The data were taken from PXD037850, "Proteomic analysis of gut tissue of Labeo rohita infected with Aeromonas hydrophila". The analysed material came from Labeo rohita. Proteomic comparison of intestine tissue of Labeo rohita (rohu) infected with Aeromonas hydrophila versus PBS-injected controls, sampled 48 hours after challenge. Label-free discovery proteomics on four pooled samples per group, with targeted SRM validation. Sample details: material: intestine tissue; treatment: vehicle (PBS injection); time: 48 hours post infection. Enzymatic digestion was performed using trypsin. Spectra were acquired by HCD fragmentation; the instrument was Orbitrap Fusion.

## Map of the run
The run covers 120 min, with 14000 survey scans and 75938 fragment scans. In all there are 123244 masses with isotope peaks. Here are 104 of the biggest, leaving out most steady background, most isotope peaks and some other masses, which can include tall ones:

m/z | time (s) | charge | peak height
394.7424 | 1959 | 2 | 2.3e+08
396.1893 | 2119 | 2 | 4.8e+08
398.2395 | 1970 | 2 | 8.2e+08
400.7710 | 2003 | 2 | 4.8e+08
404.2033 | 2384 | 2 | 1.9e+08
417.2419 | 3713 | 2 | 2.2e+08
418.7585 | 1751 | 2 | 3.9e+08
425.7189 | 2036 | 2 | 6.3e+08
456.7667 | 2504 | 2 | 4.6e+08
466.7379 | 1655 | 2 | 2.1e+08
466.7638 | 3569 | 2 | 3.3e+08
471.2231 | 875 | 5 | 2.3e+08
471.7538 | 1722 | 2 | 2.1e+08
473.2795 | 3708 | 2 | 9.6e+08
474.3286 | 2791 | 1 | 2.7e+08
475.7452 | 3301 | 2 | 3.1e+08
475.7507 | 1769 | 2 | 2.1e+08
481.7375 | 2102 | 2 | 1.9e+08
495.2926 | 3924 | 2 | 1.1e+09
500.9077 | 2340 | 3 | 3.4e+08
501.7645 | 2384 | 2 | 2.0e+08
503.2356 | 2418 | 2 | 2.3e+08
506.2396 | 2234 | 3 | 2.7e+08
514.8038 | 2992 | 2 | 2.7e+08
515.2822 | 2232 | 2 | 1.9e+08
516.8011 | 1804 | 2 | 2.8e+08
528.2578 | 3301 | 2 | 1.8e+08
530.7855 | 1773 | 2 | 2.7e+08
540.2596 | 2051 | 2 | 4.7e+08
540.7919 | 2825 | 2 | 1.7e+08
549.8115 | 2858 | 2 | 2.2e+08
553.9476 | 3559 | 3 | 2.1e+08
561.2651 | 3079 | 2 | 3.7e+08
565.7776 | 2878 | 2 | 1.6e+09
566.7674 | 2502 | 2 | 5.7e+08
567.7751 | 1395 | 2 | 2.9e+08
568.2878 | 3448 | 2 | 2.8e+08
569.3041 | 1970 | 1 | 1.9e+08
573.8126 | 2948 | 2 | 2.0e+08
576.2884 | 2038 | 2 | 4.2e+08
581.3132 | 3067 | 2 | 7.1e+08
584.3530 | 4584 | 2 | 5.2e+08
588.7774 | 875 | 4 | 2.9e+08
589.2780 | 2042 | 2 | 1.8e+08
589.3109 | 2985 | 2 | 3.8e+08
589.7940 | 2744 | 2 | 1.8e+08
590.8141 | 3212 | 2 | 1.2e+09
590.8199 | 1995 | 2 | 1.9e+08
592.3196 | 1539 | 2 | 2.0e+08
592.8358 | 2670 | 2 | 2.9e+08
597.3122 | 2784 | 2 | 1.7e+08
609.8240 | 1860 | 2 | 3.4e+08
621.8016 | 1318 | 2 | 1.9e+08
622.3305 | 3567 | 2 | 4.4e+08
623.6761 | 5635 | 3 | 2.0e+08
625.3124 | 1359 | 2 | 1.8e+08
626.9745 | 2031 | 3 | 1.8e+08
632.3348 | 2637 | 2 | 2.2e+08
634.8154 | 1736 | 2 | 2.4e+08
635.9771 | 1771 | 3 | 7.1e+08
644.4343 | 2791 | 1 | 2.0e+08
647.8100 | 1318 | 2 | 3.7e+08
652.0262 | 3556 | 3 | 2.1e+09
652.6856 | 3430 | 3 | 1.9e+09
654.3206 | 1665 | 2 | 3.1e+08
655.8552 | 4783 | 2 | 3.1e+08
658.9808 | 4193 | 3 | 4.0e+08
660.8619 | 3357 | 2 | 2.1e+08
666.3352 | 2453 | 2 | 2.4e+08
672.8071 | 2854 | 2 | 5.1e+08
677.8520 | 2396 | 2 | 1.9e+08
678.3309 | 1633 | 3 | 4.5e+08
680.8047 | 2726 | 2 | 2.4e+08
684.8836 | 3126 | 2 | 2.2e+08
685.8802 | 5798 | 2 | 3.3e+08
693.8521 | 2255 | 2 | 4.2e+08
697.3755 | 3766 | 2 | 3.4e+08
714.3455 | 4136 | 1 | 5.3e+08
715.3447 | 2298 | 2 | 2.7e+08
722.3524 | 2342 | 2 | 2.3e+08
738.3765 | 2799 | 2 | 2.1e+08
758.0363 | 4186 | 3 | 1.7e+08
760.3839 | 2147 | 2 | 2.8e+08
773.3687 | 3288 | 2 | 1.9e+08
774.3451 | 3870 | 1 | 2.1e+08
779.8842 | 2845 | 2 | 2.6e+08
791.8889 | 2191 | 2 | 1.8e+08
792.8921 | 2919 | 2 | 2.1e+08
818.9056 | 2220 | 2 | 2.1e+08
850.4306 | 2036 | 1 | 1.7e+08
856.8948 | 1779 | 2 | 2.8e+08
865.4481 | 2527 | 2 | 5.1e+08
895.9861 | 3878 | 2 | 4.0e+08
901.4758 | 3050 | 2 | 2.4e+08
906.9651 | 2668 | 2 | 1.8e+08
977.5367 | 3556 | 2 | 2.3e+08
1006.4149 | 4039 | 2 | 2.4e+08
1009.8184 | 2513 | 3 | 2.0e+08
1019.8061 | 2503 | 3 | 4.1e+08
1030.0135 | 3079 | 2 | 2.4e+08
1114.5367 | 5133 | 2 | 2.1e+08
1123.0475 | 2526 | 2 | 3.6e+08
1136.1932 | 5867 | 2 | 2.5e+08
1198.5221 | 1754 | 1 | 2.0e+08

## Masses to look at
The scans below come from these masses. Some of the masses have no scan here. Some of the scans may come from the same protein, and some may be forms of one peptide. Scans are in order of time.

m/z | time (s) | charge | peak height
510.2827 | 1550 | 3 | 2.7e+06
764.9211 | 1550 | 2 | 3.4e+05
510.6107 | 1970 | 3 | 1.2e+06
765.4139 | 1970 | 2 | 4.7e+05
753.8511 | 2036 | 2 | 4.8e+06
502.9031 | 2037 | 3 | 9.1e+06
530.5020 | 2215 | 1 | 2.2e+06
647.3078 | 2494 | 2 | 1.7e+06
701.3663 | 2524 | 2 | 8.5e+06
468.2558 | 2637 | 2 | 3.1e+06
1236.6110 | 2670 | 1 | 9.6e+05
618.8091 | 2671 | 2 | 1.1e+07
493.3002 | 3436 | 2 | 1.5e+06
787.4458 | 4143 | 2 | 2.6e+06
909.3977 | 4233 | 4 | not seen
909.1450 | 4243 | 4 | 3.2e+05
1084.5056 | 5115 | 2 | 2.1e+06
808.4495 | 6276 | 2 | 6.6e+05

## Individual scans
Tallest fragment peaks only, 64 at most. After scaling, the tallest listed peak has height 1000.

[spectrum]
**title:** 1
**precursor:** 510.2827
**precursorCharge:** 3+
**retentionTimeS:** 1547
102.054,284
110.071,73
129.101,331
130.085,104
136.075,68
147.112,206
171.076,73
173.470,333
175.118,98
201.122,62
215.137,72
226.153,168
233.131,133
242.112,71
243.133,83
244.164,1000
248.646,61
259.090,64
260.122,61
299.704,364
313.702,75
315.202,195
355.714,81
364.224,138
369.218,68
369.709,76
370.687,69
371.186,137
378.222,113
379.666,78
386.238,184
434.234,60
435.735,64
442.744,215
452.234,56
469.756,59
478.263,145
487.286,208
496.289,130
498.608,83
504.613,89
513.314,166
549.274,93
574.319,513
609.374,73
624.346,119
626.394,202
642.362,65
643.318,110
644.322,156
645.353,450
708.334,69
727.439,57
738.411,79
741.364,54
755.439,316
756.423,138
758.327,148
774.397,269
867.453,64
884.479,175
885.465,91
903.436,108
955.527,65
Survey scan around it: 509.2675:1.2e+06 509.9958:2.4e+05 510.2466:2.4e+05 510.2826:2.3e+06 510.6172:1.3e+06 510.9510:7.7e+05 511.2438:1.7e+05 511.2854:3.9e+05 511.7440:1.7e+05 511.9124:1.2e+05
Identified fragments:
- y1 +K, 147.112
- y2 +P, 244.164
- y3 +A, 315.202
- y4 +A, 386.238
- y5 +T, 487.286
- y6 +S, 574.319
- y7 +A, 645.353
- y8 +E, 774.397
- y9 +E, 903.436
- b4, 513.314
- b5 +L, 626.394
- b5^2, 313.702
- b6 +E, 755.439
- b6^2, 378.222
- b7 +E, 884.479
- b7^2, 442.744
- b8^2 +A, 478.263
- y1-H2O, 129.101
- y1-NH3, 130.085
- y2-H2O, 226.153
- b4-NH3, 496.289
- b4-NH3^2, 248.646
- b5-NH3, 609.374
- b6-NH3, 738.411
- b6-NH3^2, 369.709
- b7-NH3, 867.453
- b7-NH3^2, 434.234
- a6, 727.439
- int(EL-CO), 215.137
- int(AST-H2O), 242.112
- int(EL), 243.133
- int(EE), 259.090
- int(AST), 260.122
- E immonium, 102.054
Match: KRVELEEASTAAPK, confident
Source protein: Lamin-B2 (ROHU_007021, A0A498MLY2)

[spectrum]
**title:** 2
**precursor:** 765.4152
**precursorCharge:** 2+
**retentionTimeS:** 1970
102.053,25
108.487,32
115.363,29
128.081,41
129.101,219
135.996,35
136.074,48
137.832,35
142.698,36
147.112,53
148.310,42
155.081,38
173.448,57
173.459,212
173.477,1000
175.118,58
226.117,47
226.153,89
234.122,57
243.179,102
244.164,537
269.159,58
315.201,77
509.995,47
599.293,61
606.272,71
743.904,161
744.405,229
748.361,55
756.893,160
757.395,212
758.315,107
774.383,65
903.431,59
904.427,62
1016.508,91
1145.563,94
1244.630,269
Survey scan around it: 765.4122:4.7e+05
Identified fragments:
- y1 +K, 147.112
- y2 +P, 244.164
- y3 +A, 315.201
- y9, 903.431
- y10 +L, 1016.508
- y11 +E, 1145.563
- y12 +V, 1244.630
- y1-H2O, 129.101
- y2-H2O, 226.153
- E immonium, 102.053
- y9 M+1, 904.427
Match: KRVELEEASTAAPK at M+1, probable
Source protein: Lamin-B2 (ROHU_007021, A0A498MLY2)

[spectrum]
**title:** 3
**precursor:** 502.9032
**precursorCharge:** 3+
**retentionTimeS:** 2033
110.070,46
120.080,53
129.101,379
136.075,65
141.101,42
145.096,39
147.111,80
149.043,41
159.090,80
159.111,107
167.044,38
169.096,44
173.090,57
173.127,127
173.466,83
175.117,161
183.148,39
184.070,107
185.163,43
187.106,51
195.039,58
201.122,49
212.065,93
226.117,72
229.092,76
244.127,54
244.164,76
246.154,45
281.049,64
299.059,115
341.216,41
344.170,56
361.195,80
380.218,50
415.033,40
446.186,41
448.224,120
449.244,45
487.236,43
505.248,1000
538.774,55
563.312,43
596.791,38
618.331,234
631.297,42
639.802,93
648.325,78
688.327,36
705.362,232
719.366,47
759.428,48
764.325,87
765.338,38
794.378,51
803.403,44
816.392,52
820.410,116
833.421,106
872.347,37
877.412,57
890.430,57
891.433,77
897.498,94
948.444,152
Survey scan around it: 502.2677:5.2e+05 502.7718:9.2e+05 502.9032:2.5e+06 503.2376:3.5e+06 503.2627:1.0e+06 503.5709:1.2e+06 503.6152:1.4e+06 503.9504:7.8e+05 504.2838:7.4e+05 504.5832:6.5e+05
Identified fragments:
- y1 +R, 175.117
- y2 +W, 361.195
- y3 +S, 448.224
- y4 +G, 505.248
- y5 +L, 618.331
- y6 +S, 705.362
- y7 +Q, 833.421
- y8 +D, 948.444
- y9^2 +K, 538.774
- y11^2 +SD, 639.802
- b2 +NN, 229.092
- y2-NH3, 344.170
- y4-H2O, 487.236
- y7-NH3, 816.392
- b2-NH3, 212.065
- int(SL-CO), 173.127
- int(SL), 201.122
- int(DK), 244.127
- int(SDKD), 446.186
- W immonium, 159.090
Match: NNSDKDQSLGSWR, confident
Source protein: Lamin-B2 (ROHU_007021, A0A498MLY2)

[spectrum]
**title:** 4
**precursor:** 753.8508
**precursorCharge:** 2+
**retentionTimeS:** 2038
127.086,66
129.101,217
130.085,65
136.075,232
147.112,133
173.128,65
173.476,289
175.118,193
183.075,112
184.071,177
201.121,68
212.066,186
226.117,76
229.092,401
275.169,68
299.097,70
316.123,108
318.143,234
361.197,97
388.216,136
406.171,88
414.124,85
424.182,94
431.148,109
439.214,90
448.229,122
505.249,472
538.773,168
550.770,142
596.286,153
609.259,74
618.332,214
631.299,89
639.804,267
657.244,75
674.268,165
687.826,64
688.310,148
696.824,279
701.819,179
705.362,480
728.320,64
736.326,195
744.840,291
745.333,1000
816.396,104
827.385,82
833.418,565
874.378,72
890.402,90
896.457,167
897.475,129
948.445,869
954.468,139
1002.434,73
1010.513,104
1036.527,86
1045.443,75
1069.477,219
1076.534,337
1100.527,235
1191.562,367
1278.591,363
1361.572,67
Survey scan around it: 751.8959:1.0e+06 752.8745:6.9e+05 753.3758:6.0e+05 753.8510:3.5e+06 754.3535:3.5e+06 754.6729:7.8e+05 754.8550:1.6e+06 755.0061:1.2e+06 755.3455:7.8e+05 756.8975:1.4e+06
The same neutral mass as scan 3, in a different charge state and at about the same time. Recurring here: scan 3's y3, y4, y5, y6, y7, y8, y9^2 and y11^2.
Identified fragments:
- y1 +R, 175.118
- y2 +W, 361.197
- y3 +S, 448.229
- y4 +G, 505.249
- y5 +L, 618.332
- y6 +S, 705.362
- y7 +Q, 833.418
- y8 +D, 948.445
- y9 +K, 1076.534
- y9^2, 538.773
- y10 +D, 1191.562
- y10^2, 596.286
- y11 +S, 1278.591
- y11^2, 639.804
- y12^2 +N, 696.824
- b2 +NN, 229.092
- b3 +S, 316.123
- b4 +D, 431.148
- b6 +KD, 674.268
- b9 +QSL, 1002.434
- y7-NH3, 816.396
- y12-H2O^2, 687.826
- y12-NH3^2, 688.310
- b2-NH3, 212.066
- b3-NH3, 299.097
- b4-NH3, 414.124
- b6-NH3, 657.244
- prec-H2O^2, 744.840
- prec-NH3^2, 745.333
- int(SL-CO), 173.128
- int(SL), 201.121
Match: NNSDKDQSLGSWR, confident
Source protein: Lamin-B2 (ROHU_007021, A0A498MLY2)

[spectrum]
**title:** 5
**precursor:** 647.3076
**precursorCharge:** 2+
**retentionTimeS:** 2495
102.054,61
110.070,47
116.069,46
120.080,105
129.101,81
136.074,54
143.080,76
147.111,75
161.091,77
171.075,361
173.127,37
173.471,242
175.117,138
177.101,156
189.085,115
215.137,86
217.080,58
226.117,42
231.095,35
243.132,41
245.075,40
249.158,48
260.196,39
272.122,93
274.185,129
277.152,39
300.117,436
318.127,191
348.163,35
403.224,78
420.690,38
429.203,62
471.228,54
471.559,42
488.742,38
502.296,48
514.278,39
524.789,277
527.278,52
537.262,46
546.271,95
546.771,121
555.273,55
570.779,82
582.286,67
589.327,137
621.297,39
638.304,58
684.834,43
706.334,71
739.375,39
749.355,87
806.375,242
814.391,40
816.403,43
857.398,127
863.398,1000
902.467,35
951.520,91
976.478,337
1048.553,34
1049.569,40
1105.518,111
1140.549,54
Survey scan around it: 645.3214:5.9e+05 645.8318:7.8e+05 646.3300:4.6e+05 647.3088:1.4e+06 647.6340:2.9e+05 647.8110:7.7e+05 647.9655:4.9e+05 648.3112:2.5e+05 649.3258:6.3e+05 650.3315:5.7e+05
Identified fragments:
- y1 +R, 175.117
- y2 +V, 274.185
- y3 +E, 403.224
- y4 +V, 502.296
- y5 +S, 589.327
- y6 +C[Carbamidomethyl], 749.355
- y7 +G, 806.375
- y8 +G, 863.398
- y9 +L, 976.478
- y9^2, 488.742
- y10 +E, 1105.518
- b2 +ST, 189.085
- b3 +E, 318.127
- b2-H2O, 171.075
- b3-H2O, 300.117
- a2, 161.091
- prec-H2O^2, 638.304
- int(EL-CO), 215.137
- int(TE), 231.095
- int(EL), 243.132
- E immonium, 102.054
Match: STELGGC[Carbamidomethyl]SVEVR, confident
Source protein: Phospholipase D3-like isoform X2 (ROHU_014464, A0A498NT72)

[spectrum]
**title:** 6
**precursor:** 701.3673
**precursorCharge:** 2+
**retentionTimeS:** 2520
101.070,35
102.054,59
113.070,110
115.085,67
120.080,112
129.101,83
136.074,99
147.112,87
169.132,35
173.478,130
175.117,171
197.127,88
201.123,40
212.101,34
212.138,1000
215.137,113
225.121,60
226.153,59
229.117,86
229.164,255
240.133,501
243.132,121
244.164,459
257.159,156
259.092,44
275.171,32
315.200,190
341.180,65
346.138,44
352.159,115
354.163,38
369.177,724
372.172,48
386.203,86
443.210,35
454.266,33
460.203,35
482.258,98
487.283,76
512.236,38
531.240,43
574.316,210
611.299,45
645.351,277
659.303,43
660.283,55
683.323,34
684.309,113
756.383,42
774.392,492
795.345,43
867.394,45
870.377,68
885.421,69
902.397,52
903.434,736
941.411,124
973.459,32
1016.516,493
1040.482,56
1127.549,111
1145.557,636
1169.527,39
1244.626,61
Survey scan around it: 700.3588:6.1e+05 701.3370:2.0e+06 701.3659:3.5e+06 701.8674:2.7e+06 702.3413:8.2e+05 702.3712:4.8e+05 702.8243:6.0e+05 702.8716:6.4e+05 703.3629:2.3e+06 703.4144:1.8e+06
Identified fragments:
- y1 +K, 147.112
- y2 +P, 244.164
- y3 +A, 315.200
- y5 +TA, 487.283
- y6 +S, 574.316
- y7 +A, 645.351
- y8 +E, 774.392
- y9 +E, 903.434
- y10 +L, 1016.516
- y11 +E, 1145.557
- y12 +V, 1244.626
- b6, 756.383
- y1-H2O, 129.101
- y2-H2O, 226.153
- y9-H2O, 885.421
- y11-H2O, 1127.549
- int(VE-CO), 201.123
- int(EL-CO), 215.137
- int(EL-H2O), 225.121
- int(VE), 229.117
- int(AAP), 240.133
- int(EL), 243.132
- int(EE), 259.092
- int(TAAP), 341.180
- int(ELE-H2O), 354.163
- int(ELE), 372.172
- int(LEEA), 443.210
- E immonium, 102.054
Match: RVELEEASTAAPK at M+1, probable
Source protein: Lamin-B2 (ROHU_007021, A0A498MLY2)

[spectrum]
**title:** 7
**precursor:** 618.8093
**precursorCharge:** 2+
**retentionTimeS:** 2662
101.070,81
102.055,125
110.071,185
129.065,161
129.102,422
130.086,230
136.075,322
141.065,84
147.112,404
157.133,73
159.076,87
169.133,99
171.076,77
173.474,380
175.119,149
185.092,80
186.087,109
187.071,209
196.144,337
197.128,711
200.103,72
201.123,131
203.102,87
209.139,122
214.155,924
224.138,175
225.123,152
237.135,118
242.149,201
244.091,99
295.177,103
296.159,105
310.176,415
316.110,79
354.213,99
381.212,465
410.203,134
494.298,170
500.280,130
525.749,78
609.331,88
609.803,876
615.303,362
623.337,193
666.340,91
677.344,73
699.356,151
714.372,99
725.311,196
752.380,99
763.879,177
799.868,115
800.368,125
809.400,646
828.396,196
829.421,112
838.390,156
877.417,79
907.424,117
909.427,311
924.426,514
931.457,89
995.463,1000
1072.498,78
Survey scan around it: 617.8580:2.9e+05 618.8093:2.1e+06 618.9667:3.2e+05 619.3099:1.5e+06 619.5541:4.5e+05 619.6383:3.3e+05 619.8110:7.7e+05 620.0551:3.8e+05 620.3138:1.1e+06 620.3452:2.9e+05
Identified fragments:
- y1 +K, 147.112
- y2 +Y, 310.176
- y3 +A, 381.212
- y4 +I, 494.298
- y5 +E, 623.337
- y6 +E, 752.380
- y7 +G, 809.400
- y8 +D, 924.426
- y9 +A, 995.463
- b2 +QI, 242.149
- y1-H2O, 129.102
- y1-NH3, 130.086
- b2-H2O, 224.138
- b2-NH3, 225.123
- b3-H2O, 295.177
- b3-NH3, 296.159
- b4-H2O, 410.203
- b7-H2O, 725.311
- b8-H2O, 838.390
- b9-H2O, 909.427
- b10-H2O, 1072.498
- a1, 101.070
- a2, 214.155
- prec-H2O^2, 609.803
- int(AD-CO), 159.076
- int(AD), 187.071
- int(ADG), 244.091
- E immonium, 102.055
- Y immonium, 136.075
Match: QIADGEEIAYK, confident
Source protein: Lamin-B2 (ROHU_007021, A0A498MLY2)

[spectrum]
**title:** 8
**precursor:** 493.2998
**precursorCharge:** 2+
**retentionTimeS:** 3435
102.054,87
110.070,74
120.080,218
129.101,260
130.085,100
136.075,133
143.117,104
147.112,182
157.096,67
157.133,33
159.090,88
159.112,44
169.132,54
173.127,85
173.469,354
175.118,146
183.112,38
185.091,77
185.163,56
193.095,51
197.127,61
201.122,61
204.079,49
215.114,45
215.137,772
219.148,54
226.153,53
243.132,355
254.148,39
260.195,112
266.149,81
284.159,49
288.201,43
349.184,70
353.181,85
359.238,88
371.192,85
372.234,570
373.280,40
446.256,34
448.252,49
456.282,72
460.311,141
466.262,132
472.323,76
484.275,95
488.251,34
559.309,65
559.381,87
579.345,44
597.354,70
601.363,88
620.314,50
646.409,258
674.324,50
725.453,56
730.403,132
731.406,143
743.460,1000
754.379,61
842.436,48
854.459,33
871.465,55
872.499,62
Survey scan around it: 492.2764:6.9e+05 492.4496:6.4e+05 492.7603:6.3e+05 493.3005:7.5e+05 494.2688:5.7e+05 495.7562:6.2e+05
Identified fragments:
- y1 +K, 147.112
- y2 +L, 260.195
- y3 +L, 373.280
- y4 +S, 460.311
- y5 +V, 559.381
- y6 +S, 646.409
- y7 +P, 743.460
- y7^2, 372.234
- y8 +E, 872.499
- b2 +IE, 243.132
- y1-H2O, 129.101
- y1-NH3, 130.085
- y7-H2O, 725.453
- a2, 215.137
- int(PS-CO), 157.096
- int(SL-CO), 173.127
- int(SL-H2O), 183.112
- int(PS), 185.091
- int(SL), 201.122
- int(PSV-H2O), 266.149
- int(PSV), 284.159
- int(PSVS), 371.192
- int(PSVSL), 484.275
- int(PSVSLL), 597.354
- E immonium, 102.054
Match: IEPSVSLLK, confident
Source protein: Phospholipase D3-like isoform X2 (ROHU_014464, A0A498NT72)

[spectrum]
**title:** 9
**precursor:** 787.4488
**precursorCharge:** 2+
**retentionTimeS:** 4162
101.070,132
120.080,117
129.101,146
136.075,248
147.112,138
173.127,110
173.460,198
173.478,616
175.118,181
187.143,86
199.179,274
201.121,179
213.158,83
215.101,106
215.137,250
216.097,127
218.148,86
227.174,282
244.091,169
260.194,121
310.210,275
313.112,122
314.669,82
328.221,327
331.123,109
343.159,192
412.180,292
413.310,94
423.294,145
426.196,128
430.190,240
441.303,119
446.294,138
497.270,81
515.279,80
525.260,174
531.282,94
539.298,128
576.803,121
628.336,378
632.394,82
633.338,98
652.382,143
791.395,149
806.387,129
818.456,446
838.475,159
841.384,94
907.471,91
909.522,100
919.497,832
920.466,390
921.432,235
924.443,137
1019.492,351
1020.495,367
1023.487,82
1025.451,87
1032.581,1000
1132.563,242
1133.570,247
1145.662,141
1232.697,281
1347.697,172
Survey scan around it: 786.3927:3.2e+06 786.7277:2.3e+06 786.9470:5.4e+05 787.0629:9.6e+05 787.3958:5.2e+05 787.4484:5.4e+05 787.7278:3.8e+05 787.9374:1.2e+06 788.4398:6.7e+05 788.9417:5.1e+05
Identified fragments:
- y1 +K, 147.112
- y2 +A, 218.148
- y8, 806.387
- y10 +VN, 1019.492
- y11 +L, 1132.563
- b2 +IL, 227.174
- b3 +T, 328.221
- b4 +L, 441.303
- y1-H2O, 129.101
- y2-NH3, 201.121
- b3-H2O, 310.210
- b4-H2O, 423.294
- a2, 199.179
- a4, 413.310
- y10 M+1, 1020.495
- y11 M+1, 1133.570
Match: ILTLLVNSSGEEVAK at M+1, confident
Source protein: Lamin-B2 (ROHU_007021, A0A498MLY2)

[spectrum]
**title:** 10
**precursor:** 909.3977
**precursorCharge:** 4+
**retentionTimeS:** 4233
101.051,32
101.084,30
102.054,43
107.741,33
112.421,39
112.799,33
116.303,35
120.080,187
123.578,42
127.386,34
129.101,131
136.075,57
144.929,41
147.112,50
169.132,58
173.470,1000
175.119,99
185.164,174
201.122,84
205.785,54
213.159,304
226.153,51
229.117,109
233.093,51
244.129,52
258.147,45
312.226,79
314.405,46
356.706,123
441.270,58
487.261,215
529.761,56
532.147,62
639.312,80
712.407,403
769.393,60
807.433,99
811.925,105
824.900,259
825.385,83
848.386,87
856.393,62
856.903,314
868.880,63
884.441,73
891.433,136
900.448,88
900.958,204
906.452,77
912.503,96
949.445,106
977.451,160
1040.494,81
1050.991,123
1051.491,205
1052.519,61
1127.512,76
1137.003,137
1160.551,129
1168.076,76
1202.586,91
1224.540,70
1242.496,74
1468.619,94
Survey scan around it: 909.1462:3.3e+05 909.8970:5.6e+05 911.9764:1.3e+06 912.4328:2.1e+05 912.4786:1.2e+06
Identified fragments:
- y1 +R, 175.119
- y4 +PQS, 487.261
- y4^2, 244.129
- y6 +PK, 712.407
- y6^2, 356.706
- y8 +GD, 884.441
- y11^2 +HQQ, 639.312
- y13^2 +LF, 769.393
- y15^2 +ED, 891.433
- y17^2 +GD, 977.451
- y18^2 +F, 1050.991
- y20^2 +GD, 1137.003
- b2 +IV, 213.159
- b3 +V, 312.226
- b4 +E, 441.270
- a2, 185.164
- E immonium, 102.054
- F immonium, 120.080
- y18^2 M+1, 1051.491
Match: IVVEMEN[Deamidated]GDDEEGDFGDEDLFHQQGDPKPQSR at M+1, likely; IVVEMENGDDEEGDFGDEDLFHQQGDPKPQSR at M+2, unlikely
Deamidation and a 13C precursor both add about 1 Da.
Source protein: Lamin-B2 (ROHU_007021, A0A498MLY2)

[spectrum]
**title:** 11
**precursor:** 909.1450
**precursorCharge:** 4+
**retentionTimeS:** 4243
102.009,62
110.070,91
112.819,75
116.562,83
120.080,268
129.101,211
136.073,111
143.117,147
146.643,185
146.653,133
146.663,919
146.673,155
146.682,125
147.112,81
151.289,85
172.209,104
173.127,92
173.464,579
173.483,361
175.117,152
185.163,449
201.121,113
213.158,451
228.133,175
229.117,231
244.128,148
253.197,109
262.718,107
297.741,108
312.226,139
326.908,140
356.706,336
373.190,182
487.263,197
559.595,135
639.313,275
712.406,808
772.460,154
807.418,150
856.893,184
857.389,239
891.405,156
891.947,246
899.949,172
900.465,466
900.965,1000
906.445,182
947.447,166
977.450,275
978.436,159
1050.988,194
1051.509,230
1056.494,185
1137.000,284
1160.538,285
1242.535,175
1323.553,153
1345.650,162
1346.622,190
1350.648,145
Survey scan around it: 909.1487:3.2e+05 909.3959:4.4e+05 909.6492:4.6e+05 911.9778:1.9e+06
Identified fragments:
- y1 +R, 175.117
- y4 +PQS, 487.263
- y4^2, 244.128
- y6 +PK, 712.406
- y6^2, 356.706
- y11^2, 639.313
- y17^2, 977.450
- y18^2 +F, 1050.988
- y20^2 +GD, 1137.000
- y23^2 +DEE, 1323.553
- b2 +IV, 213.158
- b3 +V, 312.226
- a2, 185.163
- H immonium, 110.070
- F immonium, 120.080
Match: IVVEMEN[Deamidated]GDDEEGDFGDEDLFHQQGDPKPQSR, probable
Source protein: Lamin-B2 (ROHU_007021, A0A498MLY2)

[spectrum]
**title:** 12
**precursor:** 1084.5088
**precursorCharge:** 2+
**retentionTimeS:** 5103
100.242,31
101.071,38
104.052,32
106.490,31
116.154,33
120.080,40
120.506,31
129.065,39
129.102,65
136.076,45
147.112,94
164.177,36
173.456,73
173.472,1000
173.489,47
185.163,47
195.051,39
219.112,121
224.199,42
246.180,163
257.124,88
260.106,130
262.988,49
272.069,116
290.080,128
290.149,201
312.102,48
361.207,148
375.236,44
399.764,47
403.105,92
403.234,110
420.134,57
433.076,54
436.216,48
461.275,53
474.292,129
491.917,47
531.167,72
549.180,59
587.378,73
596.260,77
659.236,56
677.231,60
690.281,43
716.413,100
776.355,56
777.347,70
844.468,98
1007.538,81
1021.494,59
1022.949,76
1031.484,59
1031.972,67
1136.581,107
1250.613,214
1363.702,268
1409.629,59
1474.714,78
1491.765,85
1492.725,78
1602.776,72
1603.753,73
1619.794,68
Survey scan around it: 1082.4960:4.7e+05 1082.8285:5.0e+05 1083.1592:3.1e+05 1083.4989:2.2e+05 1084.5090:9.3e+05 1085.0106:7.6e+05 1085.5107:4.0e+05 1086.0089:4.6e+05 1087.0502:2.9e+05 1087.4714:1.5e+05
Identified fragments:
- y1 +K, 147.112
- y2 +V, 246.180
- y3 +D, 361.207
- y4 +L, 474.292
- y5 +L, 587.378
- y6 +E, 716.413
- y7 +Q, 844.468
- y8 +Y, 1007.538
- y9 +E, 1136.581
- y10 +N, 1250.613
- y11 +L, 1363.702
- y12 +Q, 1491.765
- b2 +EC[Carbamidomethyl], 290.080
- b4 +MQ, 549.180
- b5 +Q, 677.231
- y1-H2O, 129.102
- y13-NH3, 1602.776
- b2-H2O, 272.069
- b3-H2O, 403.105
- b4-H2O, 531.167
- b5-H2O, 659.236
- int(QQ), 257.124
- int(MQ), 260.106
- int(C[Carbamidomethyl]MQ), 420.134
- Q immonium, 101.071
- M immonium, 104.052
- Y immonium, 136.076
Match: EC[Carbamidomethyl]MQQQLNEYQELLDVK, confident
Source protein: Lamin-B2 (ROHU_007021, A0A498MLY2)

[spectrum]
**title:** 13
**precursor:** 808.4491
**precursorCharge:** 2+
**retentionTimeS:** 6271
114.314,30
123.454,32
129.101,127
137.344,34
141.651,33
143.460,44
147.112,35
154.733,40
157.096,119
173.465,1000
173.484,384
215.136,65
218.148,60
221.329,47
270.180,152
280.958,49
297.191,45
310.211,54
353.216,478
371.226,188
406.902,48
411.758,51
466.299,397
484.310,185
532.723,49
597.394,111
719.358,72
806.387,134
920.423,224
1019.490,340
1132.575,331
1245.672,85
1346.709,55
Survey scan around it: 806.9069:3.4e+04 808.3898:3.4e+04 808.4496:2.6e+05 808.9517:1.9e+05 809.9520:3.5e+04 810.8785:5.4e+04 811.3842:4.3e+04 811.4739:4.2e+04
Identified fragments:
- y1 +K, 147.112
- y2 +A, 218.148
- y7, 719.358
- y8 +S, 806.387
- y9 +N, 920.423
- y10 +V, 1019.490
- y11 +L, 1132.575
- y12 +L, 1245.672
- y13 +T, 1346.709
- b1 +[Carbamyl]-I, 157.096
- b2 +L, 270.180
- b3 +T, 371.226
- b4 +L, 484.310
- b5 +L, 597.394
- b3-H2O, 353.216
- b4-H2O, 466.299
- a1, 129.101
- int(LT), 215.136
Match: [Carbamyl]-ILTLLVNSSGEEVAK, probable
Source protein: Lamin-B2 (ROHU_007021, A0A498MLY2)

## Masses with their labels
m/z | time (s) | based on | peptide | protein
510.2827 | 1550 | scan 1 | KRVELEEASTAAPK | Lamin-B2 (A0A498MLY2)
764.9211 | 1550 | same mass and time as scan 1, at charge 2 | KRVELEEASTAAPK | Lamin-B2 (A0A498MLY2)
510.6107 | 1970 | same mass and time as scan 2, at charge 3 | KRVELEEASTAAPK at M+1 | Lamin-B2 (A0A498MLY2)
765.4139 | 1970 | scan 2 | KRVELEEASTAAPK at M+1 | Lamin-B2 (A0A498MLY2)
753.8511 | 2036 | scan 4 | NNSDKDQSLGSWR | Lamin-B2 (A0A498MLY2)
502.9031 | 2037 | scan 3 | NNSDKDQSLGSWR | Lamin-B2 (A0A498MLY2)
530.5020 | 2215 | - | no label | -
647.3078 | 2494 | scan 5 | STELGGC[Carbamidomethyl]SVEVR | Phospholipase D3-like isoform X2 (A0A498NT72)
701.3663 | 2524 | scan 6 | RVELEEASTAAPK at M+1 | Lamin-B2 (A0A498MLY2)
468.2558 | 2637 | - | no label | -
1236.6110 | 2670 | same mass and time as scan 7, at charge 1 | QIADGEEIAYK | Lamin-B2 (A0A498MLY2)
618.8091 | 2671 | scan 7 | QIADGEEIAYK | Lamin-B2 (A0A498MLY2)
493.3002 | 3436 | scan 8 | IEPSVSLLK | Phospholipase D3-like isoform X2 (A0A498NT72)
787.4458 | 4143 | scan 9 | ILTLLVNSSGEEVAK at M+1 | Lamin-B2 (A0A498MLY2)
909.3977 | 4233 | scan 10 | IVVEMEN[Deamidated]GDDEEGDFGDEDLFHQQGDPKPQSR at M+1 (uncertain) | Lamin-B2 (A0A498MLY2)
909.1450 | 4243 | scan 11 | IVVEMEN[Deamidated]GDDEEGDFGDEDLFHQQGDPKPQSR | Lamin-B2 (A0A498MLY2)
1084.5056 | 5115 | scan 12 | EC[Carbamidomethyl]MQQQLNEYQELLDVK | Lamin-B2 (A0A498MLY2)
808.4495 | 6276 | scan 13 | [Carbamyl]-ILTLLVNSSGEEVAK | Lamin-B2 (A0A498MLY2)

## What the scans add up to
- Scans 1, 2, 3, 4, 6, 7, 9, 10, 11, 12 and 13: 7 peptides of Lamin-B2 (ROHU_007021, A0A498MLY2). These scans cover residues 349-365, 418-431, 460-472, 476-486, 530-544 and 550-581 of its 586 residues.
- Scans 5 and 8: 2 peptides of Phospholipase D3-like isoform X2 (ROHU_014464, A0A498NT72). These scans cover residues 658-669 and 754-762 of its 818 residues.